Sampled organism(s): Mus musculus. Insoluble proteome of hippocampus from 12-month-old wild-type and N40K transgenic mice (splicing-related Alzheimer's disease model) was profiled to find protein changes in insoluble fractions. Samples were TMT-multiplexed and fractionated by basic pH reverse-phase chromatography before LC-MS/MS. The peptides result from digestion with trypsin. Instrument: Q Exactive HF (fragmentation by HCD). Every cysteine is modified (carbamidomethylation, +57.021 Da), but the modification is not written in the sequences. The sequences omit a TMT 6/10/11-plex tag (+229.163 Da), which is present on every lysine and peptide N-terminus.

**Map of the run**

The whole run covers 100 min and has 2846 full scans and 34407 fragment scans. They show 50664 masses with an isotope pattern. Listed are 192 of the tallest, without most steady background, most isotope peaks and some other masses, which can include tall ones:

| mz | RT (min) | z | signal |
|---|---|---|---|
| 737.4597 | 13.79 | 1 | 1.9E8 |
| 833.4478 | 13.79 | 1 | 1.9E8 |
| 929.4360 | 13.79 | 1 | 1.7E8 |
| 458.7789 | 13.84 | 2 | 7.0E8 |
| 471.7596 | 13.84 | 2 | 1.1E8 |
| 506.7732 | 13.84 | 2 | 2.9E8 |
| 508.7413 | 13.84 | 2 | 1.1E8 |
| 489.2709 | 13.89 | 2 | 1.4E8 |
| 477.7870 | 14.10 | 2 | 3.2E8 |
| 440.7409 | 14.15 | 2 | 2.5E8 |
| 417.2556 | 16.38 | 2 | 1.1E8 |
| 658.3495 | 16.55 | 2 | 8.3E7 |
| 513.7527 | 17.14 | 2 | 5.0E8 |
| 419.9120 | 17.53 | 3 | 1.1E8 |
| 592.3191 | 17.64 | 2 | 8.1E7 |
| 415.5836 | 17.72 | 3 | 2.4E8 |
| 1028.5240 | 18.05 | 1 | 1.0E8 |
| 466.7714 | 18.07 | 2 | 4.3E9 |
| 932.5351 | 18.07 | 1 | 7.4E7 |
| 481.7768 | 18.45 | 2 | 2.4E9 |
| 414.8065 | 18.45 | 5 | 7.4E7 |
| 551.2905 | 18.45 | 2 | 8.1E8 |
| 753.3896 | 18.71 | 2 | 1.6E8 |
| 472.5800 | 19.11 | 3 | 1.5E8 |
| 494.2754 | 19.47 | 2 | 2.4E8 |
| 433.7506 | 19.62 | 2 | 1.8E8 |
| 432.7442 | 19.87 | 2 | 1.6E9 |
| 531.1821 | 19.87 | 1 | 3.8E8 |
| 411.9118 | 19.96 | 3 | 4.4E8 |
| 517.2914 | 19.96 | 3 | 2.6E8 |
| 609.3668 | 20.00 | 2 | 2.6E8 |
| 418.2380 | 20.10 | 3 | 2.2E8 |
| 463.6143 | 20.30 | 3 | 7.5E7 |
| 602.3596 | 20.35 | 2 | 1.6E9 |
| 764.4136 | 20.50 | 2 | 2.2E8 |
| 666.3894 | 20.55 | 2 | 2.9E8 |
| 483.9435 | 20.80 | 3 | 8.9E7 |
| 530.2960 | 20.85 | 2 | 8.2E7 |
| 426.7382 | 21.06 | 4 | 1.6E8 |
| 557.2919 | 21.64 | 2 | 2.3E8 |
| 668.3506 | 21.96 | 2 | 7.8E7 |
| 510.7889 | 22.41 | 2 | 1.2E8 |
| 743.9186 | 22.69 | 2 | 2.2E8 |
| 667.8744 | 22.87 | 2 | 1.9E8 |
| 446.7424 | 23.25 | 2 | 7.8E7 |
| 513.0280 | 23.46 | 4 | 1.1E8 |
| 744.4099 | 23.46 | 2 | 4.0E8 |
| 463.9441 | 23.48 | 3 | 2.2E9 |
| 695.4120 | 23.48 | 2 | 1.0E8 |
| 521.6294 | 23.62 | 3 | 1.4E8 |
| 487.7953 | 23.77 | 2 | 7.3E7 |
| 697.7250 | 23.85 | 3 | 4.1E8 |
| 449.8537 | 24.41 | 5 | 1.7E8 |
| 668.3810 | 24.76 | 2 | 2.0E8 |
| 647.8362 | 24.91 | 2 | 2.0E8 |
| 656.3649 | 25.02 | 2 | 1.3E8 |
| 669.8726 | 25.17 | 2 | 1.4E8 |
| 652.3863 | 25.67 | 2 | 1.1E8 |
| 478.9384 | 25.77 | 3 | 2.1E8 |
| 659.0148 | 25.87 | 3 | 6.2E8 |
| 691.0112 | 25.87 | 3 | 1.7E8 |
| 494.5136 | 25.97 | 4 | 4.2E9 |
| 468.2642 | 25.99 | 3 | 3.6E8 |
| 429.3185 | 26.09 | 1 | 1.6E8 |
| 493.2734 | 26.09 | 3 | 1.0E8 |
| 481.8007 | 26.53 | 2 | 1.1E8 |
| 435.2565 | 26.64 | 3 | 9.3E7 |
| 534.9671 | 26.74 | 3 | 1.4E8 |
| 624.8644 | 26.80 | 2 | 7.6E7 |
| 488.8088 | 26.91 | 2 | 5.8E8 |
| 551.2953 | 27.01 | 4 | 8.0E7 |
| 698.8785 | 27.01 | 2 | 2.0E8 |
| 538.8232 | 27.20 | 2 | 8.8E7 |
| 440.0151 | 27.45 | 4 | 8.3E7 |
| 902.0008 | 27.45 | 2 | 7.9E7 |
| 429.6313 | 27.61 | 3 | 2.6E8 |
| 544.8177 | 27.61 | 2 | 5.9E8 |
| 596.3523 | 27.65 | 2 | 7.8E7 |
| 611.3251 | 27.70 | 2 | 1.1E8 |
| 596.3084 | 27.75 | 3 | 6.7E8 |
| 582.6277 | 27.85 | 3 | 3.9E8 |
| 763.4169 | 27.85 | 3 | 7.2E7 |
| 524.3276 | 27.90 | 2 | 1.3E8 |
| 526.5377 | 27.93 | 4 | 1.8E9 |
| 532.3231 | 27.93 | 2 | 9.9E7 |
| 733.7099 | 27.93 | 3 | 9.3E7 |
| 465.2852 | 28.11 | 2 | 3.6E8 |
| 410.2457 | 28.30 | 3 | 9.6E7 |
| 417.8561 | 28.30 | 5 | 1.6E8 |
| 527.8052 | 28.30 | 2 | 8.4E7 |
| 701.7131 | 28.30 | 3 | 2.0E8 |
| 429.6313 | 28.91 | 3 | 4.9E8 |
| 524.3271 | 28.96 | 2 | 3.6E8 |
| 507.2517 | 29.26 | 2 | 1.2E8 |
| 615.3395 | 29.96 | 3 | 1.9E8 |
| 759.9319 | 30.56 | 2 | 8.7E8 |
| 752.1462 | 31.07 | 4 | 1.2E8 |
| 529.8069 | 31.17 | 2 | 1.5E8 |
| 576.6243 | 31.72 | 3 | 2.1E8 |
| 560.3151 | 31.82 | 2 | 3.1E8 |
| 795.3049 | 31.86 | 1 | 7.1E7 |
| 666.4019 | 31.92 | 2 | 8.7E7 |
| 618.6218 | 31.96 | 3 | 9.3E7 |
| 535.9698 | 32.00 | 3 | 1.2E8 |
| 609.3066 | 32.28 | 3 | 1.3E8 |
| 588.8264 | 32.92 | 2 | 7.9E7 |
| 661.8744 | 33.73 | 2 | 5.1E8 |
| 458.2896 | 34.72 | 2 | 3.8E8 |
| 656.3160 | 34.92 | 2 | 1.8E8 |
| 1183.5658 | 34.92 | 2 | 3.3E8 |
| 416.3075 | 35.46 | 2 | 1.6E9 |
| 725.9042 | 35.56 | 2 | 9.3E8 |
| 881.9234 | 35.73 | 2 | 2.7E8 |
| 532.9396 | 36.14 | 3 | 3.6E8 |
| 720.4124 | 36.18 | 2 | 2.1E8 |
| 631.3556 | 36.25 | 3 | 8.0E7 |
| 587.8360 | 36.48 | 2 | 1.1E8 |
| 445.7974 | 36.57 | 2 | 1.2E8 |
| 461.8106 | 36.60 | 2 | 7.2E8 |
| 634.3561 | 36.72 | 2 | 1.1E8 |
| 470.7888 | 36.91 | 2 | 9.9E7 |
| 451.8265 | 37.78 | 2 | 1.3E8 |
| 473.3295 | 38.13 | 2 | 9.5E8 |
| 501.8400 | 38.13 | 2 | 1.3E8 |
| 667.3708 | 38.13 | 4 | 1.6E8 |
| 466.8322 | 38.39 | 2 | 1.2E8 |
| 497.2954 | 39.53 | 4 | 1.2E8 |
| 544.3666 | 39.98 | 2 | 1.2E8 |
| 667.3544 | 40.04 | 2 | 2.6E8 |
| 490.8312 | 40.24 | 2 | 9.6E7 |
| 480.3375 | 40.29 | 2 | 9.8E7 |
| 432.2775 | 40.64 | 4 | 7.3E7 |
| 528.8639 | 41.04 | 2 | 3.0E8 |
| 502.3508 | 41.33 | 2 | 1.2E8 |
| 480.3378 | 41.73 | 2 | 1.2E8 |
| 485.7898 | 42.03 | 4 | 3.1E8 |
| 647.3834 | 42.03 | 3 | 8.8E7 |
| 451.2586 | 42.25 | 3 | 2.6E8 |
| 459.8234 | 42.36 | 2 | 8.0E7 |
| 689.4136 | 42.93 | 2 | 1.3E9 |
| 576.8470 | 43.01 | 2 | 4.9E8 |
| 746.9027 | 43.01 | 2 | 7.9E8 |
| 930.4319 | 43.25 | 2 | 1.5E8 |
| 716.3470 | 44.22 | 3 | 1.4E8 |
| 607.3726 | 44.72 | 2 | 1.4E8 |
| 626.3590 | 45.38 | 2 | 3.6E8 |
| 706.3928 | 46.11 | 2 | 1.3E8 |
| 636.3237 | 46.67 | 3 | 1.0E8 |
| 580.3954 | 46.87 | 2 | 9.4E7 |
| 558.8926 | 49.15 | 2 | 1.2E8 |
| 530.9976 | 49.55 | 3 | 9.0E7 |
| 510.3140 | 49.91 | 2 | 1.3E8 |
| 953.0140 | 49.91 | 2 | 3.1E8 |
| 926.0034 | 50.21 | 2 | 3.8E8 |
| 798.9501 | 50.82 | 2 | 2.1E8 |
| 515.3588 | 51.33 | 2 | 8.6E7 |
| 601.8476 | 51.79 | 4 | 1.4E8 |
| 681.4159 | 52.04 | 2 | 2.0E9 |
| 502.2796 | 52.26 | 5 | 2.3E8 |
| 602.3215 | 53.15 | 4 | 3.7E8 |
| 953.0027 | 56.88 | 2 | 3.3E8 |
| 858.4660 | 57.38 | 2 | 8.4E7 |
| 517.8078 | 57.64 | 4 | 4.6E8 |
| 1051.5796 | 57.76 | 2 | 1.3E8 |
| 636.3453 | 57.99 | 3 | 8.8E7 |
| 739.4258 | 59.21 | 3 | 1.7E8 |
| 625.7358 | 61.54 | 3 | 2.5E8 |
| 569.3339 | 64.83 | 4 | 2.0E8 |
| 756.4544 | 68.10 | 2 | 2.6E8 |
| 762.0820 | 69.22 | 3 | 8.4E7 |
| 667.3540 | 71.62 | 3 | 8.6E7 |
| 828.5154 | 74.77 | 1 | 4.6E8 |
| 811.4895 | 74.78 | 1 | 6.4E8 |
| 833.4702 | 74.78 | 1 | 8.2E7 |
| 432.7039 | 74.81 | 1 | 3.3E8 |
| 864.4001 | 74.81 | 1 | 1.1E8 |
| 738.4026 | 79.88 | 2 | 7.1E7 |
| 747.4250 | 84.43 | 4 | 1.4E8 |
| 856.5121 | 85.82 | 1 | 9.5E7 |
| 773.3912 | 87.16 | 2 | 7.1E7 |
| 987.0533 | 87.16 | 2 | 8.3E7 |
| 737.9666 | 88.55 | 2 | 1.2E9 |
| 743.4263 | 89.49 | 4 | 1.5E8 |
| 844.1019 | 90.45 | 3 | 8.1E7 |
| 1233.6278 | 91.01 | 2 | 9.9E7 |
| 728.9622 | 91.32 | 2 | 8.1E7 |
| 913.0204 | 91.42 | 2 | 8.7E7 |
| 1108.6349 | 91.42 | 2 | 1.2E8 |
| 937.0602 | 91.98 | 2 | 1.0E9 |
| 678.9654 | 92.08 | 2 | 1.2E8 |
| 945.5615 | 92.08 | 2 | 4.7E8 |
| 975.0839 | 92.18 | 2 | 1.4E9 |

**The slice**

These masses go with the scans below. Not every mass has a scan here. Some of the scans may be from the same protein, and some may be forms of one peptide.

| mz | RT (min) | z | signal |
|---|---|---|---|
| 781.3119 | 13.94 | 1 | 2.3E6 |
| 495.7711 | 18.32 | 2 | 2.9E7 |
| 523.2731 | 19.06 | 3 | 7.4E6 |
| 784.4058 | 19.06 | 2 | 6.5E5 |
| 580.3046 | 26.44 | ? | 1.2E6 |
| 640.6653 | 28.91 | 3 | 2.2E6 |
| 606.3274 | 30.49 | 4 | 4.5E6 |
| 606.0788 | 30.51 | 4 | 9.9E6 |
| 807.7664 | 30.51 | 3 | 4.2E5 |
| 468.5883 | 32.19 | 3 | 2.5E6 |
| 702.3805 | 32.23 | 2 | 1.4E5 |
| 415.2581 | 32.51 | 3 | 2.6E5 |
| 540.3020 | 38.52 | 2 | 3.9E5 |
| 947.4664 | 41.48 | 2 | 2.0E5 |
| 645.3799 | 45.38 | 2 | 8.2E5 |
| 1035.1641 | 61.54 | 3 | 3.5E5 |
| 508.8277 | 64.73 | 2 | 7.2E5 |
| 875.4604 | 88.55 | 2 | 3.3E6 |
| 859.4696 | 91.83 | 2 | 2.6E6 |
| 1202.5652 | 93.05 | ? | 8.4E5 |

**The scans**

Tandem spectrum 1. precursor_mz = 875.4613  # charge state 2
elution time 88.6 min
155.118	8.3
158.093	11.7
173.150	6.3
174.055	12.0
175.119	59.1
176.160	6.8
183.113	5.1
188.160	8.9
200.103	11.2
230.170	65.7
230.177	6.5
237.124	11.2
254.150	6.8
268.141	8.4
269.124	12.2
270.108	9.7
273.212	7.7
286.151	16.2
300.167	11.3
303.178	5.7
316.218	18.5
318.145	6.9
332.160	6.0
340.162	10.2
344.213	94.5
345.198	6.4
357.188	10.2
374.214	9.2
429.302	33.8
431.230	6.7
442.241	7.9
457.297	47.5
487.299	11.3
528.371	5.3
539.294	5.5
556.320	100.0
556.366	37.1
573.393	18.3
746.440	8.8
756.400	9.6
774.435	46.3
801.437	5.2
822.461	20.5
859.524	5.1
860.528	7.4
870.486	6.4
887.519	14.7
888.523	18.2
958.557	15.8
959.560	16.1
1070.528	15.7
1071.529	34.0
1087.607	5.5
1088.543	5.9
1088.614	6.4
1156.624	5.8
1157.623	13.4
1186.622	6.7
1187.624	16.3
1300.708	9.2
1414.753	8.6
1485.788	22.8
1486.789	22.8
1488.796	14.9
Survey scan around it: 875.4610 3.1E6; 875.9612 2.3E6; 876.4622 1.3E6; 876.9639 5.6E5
Assignments: y1 +R at 175.119 | y2 +Q at 303.178 | b1 +N at 344.213 | b2 +I at 457.297 | b3 +V at 556.366 | b4 +W[Dioxidation] at 774.435 | b5 +I at 887.519 | b6 +A at 958.557 | b7 +E at 1087.607 | y1-17 at 158.093 | y2-17 at 286.151 | b5-17 at 870.486 | a1 at 316.218 | a2 at 429.302 | a3 at 528.371 | a4 at 746.440 | a5 at 859.524 | int(IVW[Dioxidation]) at 431.230 | tag ion at 230.170 | b6 isotope at 959.560 | b7 isotope at 1088.614
Rank 1: NIVW[Dioxidation]IAECISQR
ID confidence: 0.90
Not ruled out: none

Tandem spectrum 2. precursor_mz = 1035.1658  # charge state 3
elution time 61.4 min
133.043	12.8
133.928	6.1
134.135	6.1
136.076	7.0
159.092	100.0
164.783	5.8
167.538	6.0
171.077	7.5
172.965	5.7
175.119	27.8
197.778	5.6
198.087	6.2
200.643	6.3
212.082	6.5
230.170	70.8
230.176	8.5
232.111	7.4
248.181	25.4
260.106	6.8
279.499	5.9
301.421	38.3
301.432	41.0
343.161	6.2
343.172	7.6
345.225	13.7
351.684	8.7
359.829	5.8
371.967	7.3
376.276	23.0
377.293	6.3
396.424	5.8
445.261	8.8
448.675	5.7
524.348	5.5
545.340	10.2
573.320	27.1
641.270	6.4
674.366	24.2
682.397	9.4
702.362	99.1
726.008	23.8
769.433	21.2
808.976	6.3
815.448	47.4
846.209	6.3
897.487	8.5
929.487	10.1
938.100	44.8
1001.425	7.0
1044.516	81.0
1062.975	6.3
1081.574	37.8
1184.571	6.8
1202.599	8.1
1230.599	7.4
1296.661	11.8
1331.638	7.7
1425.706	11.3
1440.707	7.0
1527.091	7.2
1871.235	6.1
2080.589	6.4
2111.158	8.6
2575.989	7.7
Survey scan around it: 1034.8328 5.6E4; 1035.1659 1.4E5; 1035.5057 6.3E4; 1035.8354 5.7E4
Assignments: y1 +R at 175.119 | y3 +GI at 345.225 | y5 +SL at 545.340 | y6 +H at 682.397 | y7 +S at 769.433 | y8 +Q at 897.487 | y10 +PS at 1081.574 | y12 +TN at 1296.661 | y13 +E at 1425.706 | b2 +TN at 445.261 | b3 +Q at 573.320 | b4 +E at 702.362 | b5 +I at 815.448 | b6 +N at 929.487 | b7 +D at 1044.516 | b8 +W at 1230.599 | b9 +T at 1331.638 | a4 at 674.366 | a8 at 1202.599 | int(CV-28) at 232.111 | int(CV) at 260.106 | int(IND) at 343.161 | Imm-C(cam) at 133.043 | Imm-W at 159.092 | tag ion at 230.170
Rank 1: TNQEINDWTSCVETNPSQSHSLGIR selected as M+1
ID confidence: 0.99
Not ruled out: none

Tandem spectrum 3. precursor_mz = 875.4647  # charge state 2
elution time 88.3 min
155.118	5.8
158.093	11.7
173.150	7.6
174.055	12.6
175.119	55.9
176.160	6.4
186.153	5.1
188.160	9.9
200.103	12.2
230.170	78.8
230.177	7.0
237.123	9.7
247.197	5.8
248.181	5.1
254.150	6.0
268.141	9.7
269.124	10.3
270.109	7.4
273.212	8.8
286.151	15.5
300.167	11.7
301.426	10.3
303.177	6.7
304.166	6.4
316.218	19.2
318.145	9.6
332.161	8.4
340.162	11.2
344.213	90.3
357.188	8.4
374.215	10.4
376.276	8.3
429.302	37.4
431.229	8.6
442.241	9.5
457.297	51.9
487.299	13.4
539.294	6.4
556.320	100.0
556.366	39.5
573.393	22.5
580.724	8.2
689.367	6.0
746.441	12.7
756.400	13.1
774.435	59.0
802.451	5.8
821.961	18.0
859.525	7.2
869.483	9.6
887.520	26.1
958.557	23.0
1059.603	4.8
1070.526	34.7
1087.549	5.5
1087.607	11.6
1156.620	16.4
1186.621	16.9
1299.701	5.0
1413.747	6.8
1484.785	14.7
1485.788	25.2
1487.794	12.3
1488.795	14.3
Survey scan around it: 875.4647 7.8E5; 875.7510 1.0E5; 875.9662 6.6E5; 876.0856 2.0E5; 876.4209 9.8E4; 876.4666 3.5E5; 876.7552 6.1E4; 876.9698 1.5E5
The same precursor as scan 1 and at about the same time. Shared peaks include that scan's b2, b3, b4, b5, b6, b7, y1 and y2.
Assignments: y1 +R at 175.119 | y2 +Q at 303.177 | b1 +N at 344.213 | b2 +I at 457.297 | b3 +V at 556.366 | b4 +W[Dioxidation] at 774.435 | b5 +I at 887.520 | b6 +A at 958.557 | b7 +E at 1087.607 | y1-17 at 158.093 | y2-17 at 286.151 | a1 at 316.218 | a2 at 429.302 | a4 at 746.441 | a5 at 859.525 | a7 at 1059.603 | int(IVW[Dioxidation]) at 431.229 | tag ion at 230.170
Rank 1: NIVW[Dioxidation]IAECISQR
ID confidence: 0.90
Not ruled out: none

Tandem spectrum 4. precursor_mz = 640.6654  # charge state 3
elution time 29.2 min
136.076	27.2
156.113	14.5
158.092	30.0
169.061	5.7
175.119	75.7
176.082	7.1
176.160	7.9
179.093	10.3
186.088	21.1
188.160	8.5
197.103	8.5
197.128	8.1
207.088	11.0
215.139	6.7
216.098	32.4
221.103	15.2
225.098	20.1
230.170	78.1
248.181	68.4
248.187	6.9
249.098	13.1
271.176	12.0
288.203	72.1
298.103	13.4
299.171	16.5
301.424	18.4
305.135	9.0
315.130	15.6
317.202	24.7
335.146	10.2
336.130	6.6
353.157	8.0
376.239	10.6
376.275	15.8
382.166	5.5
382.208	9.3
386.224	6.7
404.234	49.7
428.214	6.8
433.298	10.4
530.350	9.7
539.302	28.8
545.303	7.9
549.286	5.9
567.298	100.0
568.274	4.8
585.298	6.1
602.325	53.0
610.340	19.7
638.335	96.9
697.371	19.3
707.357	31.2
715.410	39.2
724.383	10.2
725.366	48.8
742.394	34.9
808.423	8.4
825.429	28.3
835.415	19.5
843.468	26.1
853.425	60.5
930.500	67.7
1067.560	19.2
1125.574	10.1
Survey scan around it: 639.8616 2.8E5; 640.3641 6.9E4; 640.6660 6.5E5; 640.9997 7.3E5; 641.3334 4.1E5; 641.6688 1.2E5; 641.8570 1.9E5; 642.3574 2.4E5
Assignments: y1 +R at 175.119 | y2 +L at 288.203 | y4 +QE at 545.303 | y5 +G at 602.325 | y6 +L at 715.410 | y7 +Q at 843.468 | y8 +S at 930.500 | y9 +H at 1067.560 | b1 +S at 317.202 | b2 +S at 404.234 | b3 +Y at 567.298 | b4 +A at 638.335 | b5 +S at 725.366 | b6 +Q at 853.425 | y1-17 at 158.092 | y2-17 at 271.176 | y5-17 at 585.298 | b2-18 at 386.224 | b3-18 at 549.286 | b5-18 at 707.357 | b6-18 at 835.415 | a2 at 376.239 | a3 at 539.302 | a4 at 610.340 | a5 at 697.371 | a6 at 825.429 | int(GQ) at 186.088 | int(HS-28) at 197.103 | int(HS-18) at 207.088 | int(SQ) at 216.098 | int(HS) at 225.098 | int(QLG) at 299.171 | int(GQE) at 315.130 | int(SQH-18) at 335.146 | int(SQH) at 353.157 | int(LGQE) at 428.214 | Imm-Y at 136.076 | tag ion at 230.170
Rank 1: SSYASQHSQLGQELR
ID confidence: 0.99
Not ruled out: none

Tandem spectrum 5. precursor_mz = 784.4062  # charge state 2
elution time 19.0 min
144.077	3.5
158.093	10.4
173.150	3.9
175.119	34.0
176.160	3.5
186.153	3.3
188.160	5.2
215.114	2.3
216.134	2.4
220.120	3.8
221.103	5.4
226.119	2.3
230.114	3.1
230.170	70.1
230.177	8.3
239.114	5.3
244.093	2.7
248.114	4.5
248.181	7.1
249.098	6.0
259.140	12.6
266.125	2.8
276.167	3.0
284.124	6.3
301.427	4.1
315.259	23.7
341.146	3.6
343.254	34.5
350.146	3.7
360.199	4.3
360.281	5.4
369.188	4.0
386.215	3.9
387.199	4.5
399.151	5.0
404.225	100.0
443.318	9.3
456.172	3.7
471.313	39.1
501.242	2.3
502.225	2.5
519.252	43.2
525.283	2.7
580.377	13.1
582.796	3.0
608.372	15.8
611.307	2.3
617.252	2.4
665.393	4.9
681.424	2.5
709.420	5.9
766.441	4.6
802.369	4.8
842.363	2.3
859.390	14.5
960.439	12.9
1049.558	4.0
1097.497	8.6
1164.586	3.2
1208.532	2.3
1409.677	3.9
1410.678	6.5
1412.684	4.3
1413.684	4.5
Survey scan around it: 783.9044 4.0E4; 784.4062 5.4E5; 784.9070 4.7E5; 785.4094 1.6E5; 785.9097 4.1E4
Assignments: y1 +R at 175.119 | y2 +T at 276.167 | y4 +GA at 404.225 | y5 +D at 519.252 | y8 +PAD at 802.369 | y9 +G at 859.390 | y10 +T at 960.439 | y11 +H at 1097.497 | b1 +L at 343.254 | b2 +Q at 471.313 | b3 +H at 608.372 | b4 +T at 709.420 | b5 +G at 766.441 | b8 +PAD at 1049.558 | b8^2+ at 525.283 | b9 +D at 1164.586 | b9^2+ at 582.796 | b10^2+ +G at 611.307 | y1-17 at 158.093 | y2-17 at 259.140 | y4-18 at 386.215 | y4-17 at 387.199 | y5-18 at 501.242 | y5-17 at 502.225 | y6-17 at 617.252 | y9-17 at 842.363 | y12-17 at 1208.532 | a1 at 315.259 | a2 at 443.318 | a3 at 580.377 | a4 at 681.424 | int(HT-18) at 221.103 | int(GPA) at 226.119 | int(GAT) at 230.114 | int(HT) at 239.114 | int(DGA) at 244.093 | int(QH) at 266.125 | int(PAD) at 284.124 | int(GPAD) at 341.146 | int(PADD) at 399.151 | int(PADDG) at 456.172 | tag ion at 230.170
Rank 1: LQHTGPADDGATR
ID confidence: 0.99
Not ruled out: none

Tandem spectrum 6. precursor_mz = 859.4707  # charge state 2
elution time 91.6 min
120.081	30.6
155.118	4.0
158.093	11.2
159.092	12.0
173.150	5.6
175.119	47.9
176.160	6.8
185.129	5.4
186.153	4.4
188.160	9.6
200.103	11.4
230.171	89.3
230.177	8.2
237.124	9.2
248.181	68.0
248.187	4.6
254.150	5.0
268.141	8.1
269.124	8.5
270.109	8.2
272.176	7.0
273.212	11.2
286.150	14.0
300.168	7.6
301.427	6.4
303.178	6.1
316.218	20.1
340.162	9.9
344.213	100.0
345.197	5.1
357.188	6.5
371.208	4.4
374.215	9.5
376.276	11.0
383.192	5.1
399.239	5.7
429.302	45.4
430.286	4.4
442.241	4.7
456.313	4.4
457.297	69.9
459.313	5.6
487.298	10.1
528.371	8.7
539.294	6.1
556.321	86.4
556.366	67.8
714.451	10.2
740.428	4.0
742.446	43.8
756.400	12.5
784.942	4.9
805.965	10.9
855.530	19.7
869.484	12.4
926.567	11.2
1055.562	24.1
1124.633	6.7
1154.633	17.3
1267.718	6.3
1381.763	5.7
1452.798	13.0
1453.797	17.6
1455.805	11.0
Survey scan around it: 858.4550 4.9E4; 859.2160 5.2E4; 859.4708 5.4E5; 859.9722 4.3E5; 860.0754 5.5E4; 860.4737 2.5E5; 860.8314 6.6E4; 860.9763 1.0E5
Relative to scan 1, this peptide measures about 31.98 Da lighter. Recurring here: scan 1's b1, b2, b3, y1 and y2. Shifted by that mass: that scan's b4 to 742.446, b5 to 855.530, b6 to 926.567.
Assignments: y1 +R at 175.119 | y2 +Q at 303.178 | b1 +N at 344.213 | b2 +I at 457.297 | b3 +V at 556.366 | b4 +W at 742.446 | b5 +I at 855.530 | b6 +A at 926.567 | y1-17 at 158.093 | y2-17 at 286.150 | a1 at 316.218 | a2 at 429.302 | a3 at 528.371 | a4 at 714.451 | int(IA) at 185.129 | int(WIA) at 371.208 | int(IVW) at 399.239 | Imm-W at 159.092 | tag ion at 230.171
Rank 1: NIVWIAECISQR
ID confidence: 0.99
Not ruled out: none

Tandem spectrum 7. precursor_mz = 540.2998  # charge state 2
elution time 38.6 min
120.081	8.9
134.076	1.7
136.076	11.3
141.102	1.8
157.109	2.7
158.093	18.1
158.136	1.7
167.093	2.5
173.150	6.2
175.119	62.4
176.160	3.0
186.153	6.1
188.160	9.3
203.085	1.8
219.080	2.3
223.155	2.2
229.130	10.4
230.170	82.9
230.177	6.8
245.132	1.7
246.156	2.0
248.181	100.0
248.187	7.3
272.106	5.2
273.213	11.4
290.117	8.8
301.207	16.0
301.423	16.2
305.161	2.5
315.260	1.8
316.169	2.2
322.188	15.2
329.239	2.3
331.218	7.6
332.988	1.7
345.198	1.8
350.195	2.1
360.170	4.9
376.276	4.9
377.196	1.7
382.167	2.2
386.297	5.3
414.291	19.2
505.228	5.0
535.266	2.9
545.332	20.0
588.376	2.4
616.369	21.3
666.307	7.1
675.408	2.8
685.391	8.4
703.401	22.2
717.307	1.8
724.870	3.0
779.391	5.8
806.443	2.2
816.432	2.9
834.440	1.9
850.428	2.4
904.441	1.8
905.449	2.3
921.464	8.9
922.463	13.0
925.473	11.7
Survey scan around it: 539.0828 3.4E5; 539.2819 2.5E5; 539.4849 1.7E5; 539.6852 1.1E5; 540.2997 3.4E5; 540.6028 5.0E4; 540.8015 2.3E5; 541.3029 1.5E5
Assignments: y1 +R at 175.119 | y2 +A at 246.156 | y3 +M at 377.196 | y5 +AS at 535.266 | y6 +M at 666.307 | y7 +L at 779.391 | b1 +A at 301.207 | b2 +L at 414.291 | b3 +M at 545.332 | b4 +A at 616.369 | b5 +S at 703.401 | b6 +M at 834.440 | y1-18 at 157.109 | y1-17 at 158.093 | y2-17 at 229.130 | y3-17 at 360.170 | b5-18 at 685.391 | b6-18 at 816.432 | a1 at 273.213 | a2 at 386.297 | a4 at 588.376 | a5 at 675.408 | a6 at 806.443 | int(MAS-18) at 272.106 | int(MAS) at 290.117 | int(LMA) at 316.169 | tag ion at 230.170
Rank 1: ALMASMAR
ID confidence: 0.99
Not ruled out: none

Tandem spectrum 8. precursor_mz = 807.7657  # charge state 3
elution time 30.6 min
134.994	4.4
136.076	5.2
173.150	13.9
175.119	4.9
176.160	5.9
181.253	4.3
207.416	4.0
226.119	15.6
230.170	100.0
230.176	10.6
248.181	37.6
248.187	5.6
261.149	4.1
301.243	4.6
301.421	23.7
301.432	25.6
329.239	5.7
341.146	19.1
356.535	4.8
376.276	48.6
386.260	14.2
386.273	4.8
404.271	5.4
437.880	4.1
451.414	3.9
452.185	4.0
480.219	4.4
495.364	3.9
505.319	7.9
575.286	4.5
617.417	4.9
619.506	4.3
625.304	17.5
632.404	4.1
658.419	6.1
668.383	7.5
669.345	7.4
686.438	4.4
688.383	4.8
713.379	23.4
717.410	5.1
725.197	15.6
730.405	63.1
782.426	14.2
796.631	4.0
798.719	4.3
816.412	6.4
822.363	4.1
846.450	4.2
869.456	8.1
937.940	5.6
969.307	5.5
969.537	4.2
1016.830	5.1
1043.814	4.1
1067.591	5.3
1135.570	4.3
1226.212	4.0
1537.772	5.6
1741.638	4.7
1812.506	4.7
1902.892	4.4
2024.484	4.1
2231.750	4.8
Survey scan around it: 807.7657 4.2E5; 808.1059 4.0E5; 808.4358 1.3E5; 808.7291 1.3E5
Assignments: y1 +K at 376.276 | y2 +E at 505.319 | y3 +Y at 668.383 | y4 +N at 782.426 | y5 +S at 869.456 | y7 +VV at 1067.591 | y12^2+ at 846.450 | b1 +R at 386.273 | b4 +TQD at 730.405 | b4-17 at 713.379 | b9-17^2+ at 669.345 | int(PQD) at 341.146 | Imm-Y at 136.076 | tag ion at 230.170
Rank 1: RTQDQRPQDVVSNYEK
ID confidence: 0.99
Not ruled out: none

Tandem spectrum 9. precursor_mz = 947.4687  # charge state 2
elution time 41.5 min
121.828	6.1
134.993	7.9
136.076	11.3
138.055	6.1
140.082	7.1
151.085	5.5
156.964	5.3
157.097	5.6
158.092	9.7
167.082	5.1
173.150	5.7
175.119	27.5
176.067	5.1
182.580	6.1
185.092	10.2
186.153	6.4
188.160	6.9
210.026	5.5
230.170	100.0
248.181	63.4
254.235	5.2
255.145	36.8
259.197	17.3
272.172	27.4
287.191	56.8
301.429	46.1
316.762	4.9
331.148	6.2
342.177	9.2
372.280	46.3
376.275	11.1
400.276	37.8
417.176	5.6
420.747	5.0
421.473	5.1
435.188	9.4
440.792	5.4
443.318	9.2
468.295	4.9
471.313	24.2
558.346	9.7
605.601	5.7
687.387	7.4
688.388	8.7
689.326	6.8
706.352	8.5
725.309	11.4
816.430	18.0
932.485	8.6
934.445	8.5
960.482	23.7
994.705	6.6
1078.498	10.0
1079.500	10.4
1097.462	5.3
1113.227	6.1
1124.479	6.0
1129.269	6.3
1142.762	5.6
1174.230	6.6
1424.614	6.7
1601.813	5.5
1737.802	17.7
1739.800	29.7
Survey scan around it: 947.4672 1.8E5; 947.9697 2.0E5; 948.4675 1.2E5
Assignments: y1 +R at 175.119 | y2 +P at 272.172 | y6 at 706.352 | y8 +PM at 934.445 | y10 +GS at 1078.498 | b1 +G at 287.191 | b2 +I at 400.276 | b3 +A at 471.313 | b4 +S at 558.346 | b5 +E at 687.387 | b6 +E at 816.430 | b8 +GS at 960.482 | y1-17 at 158.092 | y2-17 at 255.145 | y3-17 at 342.177 | y6-17 at 689.326 | a1 at 259.197 | a2 at 372.280 | a3 at 443.318 | a8 at 932.485 | int(SP-28) at 157.097 | int(SP-18) at 167.082 | int(SP) at 185.092 | int(PSYS) at 435.188 | Imm-Y at 136.076 | tag ion at 230.170 | y10 isotope at 1079.500
Rank 1: GIASEEGSPMPSYSPR
ID confidence: 0.99
Not ruled out: none

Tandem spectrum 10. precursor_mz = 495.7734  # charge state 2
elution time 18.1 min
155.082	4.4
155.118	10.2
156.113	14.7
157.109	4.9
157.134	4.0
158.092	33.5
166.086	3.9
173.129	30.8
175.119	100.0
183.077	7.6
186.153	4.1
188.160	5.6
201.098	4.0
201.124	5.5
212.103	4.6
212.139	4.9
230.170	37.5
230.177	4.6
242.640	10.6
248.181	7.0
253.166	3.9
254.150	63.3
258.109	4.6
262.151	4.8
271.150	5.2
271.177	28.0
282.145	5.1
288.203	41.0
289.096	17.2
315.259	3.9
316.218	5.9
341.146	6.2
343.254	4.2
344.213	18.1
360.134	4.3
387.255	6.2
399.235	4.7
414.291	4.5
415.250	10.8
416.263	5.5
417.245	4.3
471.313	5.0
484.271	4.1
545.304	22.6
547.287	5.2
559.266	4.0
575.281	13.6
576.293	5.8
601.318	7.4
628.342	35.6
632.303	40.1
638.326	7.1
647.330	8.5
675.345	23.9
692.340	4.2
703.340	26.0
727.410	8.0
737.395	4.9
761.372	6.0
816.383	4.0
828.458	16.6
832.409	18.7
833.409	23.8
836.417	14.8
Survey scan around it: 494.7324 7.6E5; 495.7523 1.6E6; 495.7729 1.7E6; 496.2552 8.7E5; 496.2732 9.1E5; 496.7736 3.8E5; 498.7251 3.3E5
Assignments: y1 +R at 175.119 | y2 +L at 288.203 | y4 +GA at 416.263 | y5 +C at 576.293 | y6 +A at 647.330 | b1 +N at 344.213 | b2 +A at 415.250 | b3 +C at 575.281 | b4 +G at 632.303 | b5 +A at 703.340 | y1-18 at 157.109 | y1-17 at 158.092 | y2-17 at 271.177 | y4-17 at 399.235 | y5-17 at 559.266 | a1 at 316.218 | a2 at 387.255 | a3 at 547.287 | a5 at 675.345 | int(ACG) at 289.096 | int(ACGA) at 360.134 | tag ion at 230.170
Rank 1: NACGALR
ID confidence: 0.99
Not ruled out: none

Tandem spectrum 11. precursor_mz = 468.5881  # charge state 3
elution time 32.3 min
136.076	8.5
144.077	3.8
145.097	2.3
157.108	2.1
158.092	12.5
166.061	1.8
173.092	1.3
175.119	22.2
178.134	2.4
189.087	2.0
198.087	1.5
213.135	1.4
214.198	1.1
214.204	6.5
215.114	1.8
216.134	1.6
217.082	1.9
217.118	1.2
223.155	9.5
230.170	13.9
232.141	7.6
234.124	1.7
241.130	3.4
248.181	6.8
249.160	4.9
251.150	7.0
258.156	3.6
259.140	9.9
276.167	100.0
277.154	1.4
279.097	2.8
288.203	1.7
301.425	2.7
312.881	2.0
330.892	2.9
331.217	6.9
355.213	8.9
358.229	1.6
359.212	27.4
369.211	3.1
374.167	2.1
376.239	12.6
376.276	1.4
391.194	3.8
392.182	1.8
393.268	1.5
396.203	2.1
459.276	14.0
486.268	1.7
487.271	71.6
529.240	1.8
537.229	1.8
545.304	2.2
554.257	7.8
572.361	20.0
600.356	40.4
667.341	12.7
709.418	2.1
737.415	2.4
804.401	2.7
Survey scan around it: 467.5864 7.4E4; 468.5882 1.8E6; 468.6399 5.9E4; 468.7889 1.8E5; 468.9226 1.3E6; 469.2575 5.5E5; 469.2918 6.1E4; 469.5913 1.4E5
Assignments: y1 +R at 175.119 | y2 +T at 276.167 | y3 +D at 391.194 | y4 +Y at 554.257 | y5 +L at 667.341 | y6 +H at 804.401 | b1 +E at 359.212 | b2 +Q at 487.271 | b3 +L at 600.356 | b4 +H at 737.415 | b4^2+ at 369.211 | y1-18 at 157.108 | y1-17 at 158.092 | y2-18 at 258.156 | y2-17 at 259.140 | y3-17 at 374.167 | y4-17 at 537.229 | a1 at 331.217 | a2 at 459.276 | a3 at 572.361 | a4 at 709.418 | int(DT-28) at 189.087 | int(DT) at 217.082 | int(LH-28) at 223.155 | int(LY-28) at 249.160 | int(LH) at 251.150 | int(LY) at 277.154 | int(YD) at 279.097 | int(LYD) at 392.182 | int(HLYD) at 529.240 | Imm-Y at 136.076 | tag ion at 230.170
Rank 1: EQLHLYDTR
ID confidence: 0.99
Not ruled out: none

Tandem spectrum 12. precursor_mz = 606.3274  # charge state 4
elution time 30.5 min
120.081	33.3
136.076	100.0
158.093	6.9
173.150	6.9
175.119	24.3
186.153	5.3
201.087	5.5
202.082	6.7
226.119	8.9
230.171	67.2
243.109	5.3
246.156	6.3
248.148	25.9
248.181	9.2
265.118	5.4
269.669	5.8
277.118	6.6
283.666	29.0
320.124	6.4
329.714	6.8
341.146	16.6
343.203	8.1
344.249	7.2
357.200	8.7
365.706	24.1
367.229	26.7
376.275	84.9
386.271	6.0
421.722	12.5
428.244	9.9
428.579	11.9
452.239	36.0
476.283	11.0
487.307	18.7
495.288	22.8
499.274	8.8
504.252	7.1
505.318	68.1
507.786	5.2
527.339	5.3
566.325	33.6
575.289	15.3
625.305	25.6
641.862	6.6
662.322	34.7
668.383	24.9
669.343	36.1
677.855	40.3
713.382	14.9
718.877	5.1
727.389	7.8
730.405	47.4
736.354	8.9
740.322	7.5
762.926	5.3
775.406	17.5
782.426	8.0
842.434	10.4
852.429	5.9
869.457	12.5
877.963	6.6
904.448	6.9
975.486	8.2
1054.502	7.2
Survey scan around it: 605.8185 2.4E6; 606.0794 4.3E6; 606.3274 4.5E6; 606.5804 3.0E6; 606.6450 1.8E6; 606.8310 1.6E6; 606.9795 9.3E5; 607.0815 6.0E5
Assignments: y1 +K at 376.275 | y2 +E at 505.318 | y3 +Y at 668.383 | y4 +N at 782.426 | y5 +S at 869.457 | b1 +R at 386.271 | b4 +TQD at 730.405 | b4^2+ at 365.706 | b6^2+ +QR at 507.786 | b9^2+ +PQD at 677.855 | b9^3+ at 452.239 | b10^2+ +V at 727.389 | y2-18 at 487.307 | y5-17 at 852.429 | b4-17 at 713.382 | b6-17^2+ at 499.274 | b9-17^2+ at 669.343 | b10-17^2+ at 718.877 | int(SN) at 202.082 | int(PQ) at 226.119 | int(PQD) at 341.146 | Imm-Y at 136.076 | tag ion at 230.171
Rank 1: RTQDQRPQDVVSNYEK selected as M+1
ID confidence: 0.98
Not ruled out: none

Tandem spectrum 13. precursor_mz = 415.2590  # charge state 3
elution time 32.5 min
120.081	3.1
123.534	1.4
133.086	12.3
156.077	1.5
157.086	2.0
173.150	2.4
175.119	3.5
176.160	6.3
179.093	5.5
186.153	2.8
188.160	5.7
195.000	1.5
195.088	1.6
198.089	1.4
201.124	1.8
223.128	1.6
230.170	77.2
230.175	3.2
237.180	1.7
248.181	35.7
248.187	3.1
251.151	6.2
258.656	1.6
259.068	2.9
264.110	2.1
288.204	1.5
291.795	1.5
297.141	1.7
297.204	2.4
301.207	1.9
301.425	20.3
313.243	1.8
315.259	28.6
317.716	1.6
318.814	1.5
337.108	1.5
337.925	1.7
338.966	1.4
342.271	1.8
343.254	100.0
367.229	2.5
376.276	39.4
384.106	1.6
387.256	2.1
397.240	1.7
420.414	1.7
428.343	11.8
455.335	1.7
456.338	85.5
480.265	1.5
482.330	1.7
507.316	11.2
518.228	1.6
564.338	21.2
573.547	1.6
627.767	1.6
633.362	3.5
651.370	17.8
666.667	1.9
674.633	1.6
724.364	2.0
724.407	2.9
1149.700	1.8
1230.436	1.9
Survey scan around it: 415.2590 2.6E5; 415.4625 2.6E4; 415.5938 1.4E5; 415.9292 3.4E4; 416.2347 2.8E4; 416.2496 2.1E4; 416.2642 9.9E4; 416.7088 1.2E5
Assignments: y1 +K at 376.276 | y2 +M at 507.316 | y3 +G at 564.338 | y4 +S at 651.370 | b1 +L at 343.254 | b2 +L at 456.338 | b3^2+ +H at 297.204 | y4-18 at 633.362 | a1 at 315.259 | a2 at 428.343 | int(LH) at 251.151 | tag ion at 230.170
Rank 1: LLHSGMK
ID confidence: 0.99
Not ruled out: none

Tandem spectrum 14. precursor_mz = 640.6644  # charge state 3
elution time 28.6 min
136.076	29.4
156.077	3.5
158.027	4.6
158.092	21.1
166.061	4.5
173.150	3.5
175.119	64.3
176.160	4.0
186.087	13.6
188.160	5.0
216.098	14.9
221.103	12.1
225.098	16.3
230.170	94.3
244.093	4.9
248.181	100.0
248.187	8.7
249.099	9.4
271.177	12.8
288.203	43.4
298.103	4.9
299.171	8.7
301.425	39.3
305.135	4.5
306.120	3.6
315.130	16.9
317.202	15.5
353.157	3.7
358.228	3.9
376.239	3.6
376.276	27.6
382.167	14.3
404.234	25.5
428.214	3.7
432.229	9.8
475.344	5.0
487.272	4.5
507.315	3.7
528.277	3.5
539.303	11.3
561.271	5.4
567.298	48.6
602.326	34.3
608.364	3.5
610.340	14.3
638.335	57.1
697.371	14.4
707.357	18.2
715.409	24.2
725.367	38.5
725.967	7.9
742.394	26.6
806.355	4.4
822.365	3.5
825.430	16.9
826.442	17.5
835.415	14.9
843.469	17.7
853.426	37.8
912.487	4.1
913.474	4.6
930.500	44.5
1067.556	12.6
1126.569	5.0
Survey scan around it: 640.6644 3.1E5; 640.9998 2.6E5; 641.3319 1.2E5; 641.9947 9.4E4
Same precursor as scan 4. Recurring here: that scan's b6, y1, y2, y5, y6, y7, y8 and y9.
Assignments: y1 +R at 175.119 | y2 +L at 288.203 | y5 +GQE at 602.326 | y6 +L at 715.409 | y7 +Q at 843.469 | y8 +S at 930.500 | y9 +H at 1067.556 | b1 +S at 317.202 | b2 +S at 404.234 | b3 +Y at 567.298 | b4 +A at 638.335 | b5 +S at 725.367 | b6 +Q at 853.426 | y1-17 at 158.092 | y2-17 at 271.177 | y4-17 at 528.277 | y7-17 at 826.442 | y8-18 at 912.487 | y8-17 at 913.474 | b5-18 at 707.357 | b6-18 at 835.415 | a2 at 376.239 | a3 at 539.303 | a4 at 610.340 | a5 at 697.371 | a6 at 825.430 | int(GQ) at 186.087 | int(SQ) at 216.098 | int(HS) at 225.098 | int(QLG) at 299.171 | int(GQE) at 315.130 | int(SQH) at 353.157 | int(LGQE) at 428.214 | Imm-Y at 136.076 | tag ion at 230.170
Rank 1: SSYASQHSQLGQELR
ID confidence: 0.99
Not ruled out: none

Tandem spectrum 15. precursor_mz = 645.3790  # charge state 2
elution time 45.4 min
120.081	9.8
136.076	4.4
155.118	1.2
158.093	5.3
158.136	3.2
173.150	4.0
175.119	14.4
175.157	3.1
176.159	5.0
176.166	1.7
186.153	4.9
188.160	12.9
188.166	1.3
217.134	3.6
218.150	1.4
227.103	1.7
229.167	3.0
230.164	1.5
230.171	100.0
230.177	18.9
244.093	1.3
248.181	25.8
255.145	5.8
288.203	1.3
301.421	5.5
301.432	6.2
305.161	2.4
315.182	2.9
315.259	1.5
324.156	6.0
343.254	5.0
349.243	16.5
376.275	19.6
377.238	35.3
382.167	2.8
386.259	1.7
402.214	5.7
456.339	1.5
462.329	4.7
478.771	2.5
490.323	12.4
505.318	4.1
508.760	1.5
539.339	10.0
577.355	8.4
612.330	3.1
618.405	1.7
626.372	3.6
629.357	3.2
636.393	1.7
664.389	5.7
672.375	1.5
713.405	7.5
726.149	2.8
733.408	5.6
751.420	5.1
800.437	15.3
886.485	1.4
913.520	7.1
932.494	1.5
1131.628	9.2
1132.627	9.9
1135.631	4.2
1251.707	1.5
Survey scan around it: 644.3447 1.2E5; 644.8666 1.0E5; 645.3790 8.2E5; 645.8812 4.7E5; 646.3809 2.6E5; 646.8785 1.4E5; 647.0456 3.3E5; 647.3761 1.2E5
Assignments: y1 +K at 376.275 | y2 +Y at 539.339 | y3 +S at 626.372 | y4 +S at 713.405 | y5 +S at 800.437 | y6 +I at 913.520 | b1 +F at 377.238 | b2 +I at 490.323 | b3 +S at 577.355 | b4 +S at 664.389 | b5 +S at 751.420 | b5-18 at 733.408 | a1 at 349.243 | a2 at 462.329 | a4 at 636.393 | Imm-F at 120.081 | Imm-Y at 136.076 | tag ion at 230.171
Rank 1: FISSSYK
ID confidence: 0.99
Not ruled out: none

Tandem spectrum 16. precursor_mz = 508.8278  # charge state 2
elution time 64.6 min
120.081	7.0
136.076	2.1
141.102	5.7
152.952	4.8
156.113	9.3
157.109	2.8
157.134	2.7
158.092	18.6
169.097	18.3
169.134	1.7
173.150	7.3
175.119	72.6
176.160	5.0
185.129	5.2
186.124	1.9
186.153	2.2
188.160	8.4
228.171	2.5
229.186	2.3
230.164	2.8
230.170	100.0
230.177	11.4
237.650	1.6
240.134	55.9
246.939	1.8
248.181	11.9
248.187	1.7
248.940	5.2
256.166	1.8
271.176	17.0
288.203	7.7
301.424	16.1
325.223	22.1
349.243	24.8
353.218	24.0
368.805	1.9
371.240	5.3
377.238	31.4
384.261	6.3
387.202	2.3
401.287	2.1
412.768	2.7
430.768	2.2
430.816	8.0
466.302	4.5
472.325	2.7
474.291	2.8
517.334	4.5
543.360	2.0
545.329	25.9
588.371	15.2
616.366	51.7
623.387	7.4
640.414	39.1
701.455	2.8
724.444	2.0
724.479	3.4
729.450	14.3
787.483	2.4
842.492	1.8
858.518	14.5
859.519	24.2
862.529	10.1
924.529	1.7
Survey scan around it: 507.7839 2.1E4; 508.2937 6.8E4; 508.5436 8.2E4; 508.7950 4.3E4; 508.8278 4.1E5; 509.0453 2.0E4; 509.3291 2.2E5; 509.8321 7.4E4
Assignments: y1 +R at 175.119 | y2 +L at 288.203 | y3 +I at 401.287 | y4 +A at 472.325 | y5 +A at 543.360 | y6 +P at 640.414 | b1 +F at 377.238 | b2 +P at 474.291 | b3 +A at 545.329 | b4 +A at 616.366 | b5 +I at 729.450 | y1-18 at 157.109 | y1-17 at 158.092 | y2-17 at 271.176 | y3-17 at 384.261 | y6-17 at 623.387 | a1 at 349.243 | a3 at 517.334 | a4 at 588.371 | a5 at 701.455 | int(PA-28) at 141.102 | int(AI-28) at 157.134 | int(PA) at 169.097 | int(AI) at 185.129 | int(PAA) at 240.134 | int(AAI) at 256.166 | int(PAAI) at 353.218 | int(PAAIL) at 466.302 | Imm-F at 120.081 | tag ion at 230.170
Rank 1: FPAAILR
ID confidence: 0.99
Not ruled out: none

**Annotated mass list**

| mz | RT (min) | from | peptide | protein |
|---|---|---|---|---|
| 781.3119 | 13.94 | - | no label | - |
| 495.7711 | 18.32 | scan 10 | NACGALR | Pkp4 |
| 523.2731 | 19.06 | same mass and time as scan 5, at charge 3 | LQHTGPADDGATR | Pkp4 |
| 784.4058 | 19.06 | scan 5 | LQHTGPADDGATR | Pkp4 |
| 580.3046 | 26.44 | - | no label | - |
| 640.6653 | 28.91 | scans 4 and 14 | SSYASQHSQLGQELR | Pkp4 |
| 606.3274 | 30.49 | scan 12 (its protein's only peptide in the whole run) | RTQDQRPQDVVSNYEK selected as M+1 | Spata18 (rests on one peptide) |
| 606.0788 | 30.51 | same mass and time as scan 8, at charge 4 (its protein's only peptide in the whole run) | RTQDQRPQDVVSNYEK | Spata18 (rests on one peptide) |
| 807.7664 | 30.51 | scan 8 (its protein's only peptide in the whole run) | RTQDQRPQDVVSNYEK | Spata18 (rests on one peptide) |
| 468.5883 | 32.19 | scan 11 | EQLHLYDTR | Nkiras1 |
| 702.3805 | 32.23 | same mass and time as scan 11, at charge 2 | EQLHLYDTR | Nkiras1 |
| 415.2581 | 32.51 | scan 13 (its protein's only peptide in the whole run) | LLHSGMK | Brd7 (rests on one peptide) |
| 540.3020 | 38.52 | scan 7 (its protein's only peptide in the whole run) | ALMASMAR | Maged2 (rests on one peptide) |
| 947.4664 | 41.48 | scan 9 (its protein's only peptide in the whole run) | GIASEEGSPMPSYSPR | Cep350 (rests on one peptide) |
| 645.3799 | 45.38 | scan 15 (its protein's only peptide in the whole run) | FISSSYK | Ddx54 (rests on one peptide) |
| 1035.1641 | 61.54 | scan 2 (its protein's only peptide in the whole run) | TNQEINDWTSCVETNPSQSHSLGIR selected as M+1 | Elp2 (rests on one peptide) |
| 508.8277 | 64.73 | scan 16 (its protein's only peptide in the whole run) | FPAAILR | Ddx41 (rests on one peptide) |
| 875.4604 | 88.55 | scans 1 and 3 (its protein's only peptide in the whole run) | NIVW[Dioxidation]IAECISQR | Atp6v0d2 (rests on one peptide) |
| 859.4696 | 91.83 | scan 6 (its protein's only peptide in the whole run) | NIVWIAECISQR | Atp6v0d2 (rests on one peptide) |
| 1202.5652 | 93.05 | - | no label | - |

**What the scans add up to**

- Scans 4, 5, 10 and 14: 3 peptides of Plakophilin-4 (Pkp4, Q68FH0). These scans cover residues 387-401, 496-508 and 588-594 of its 1190 residues.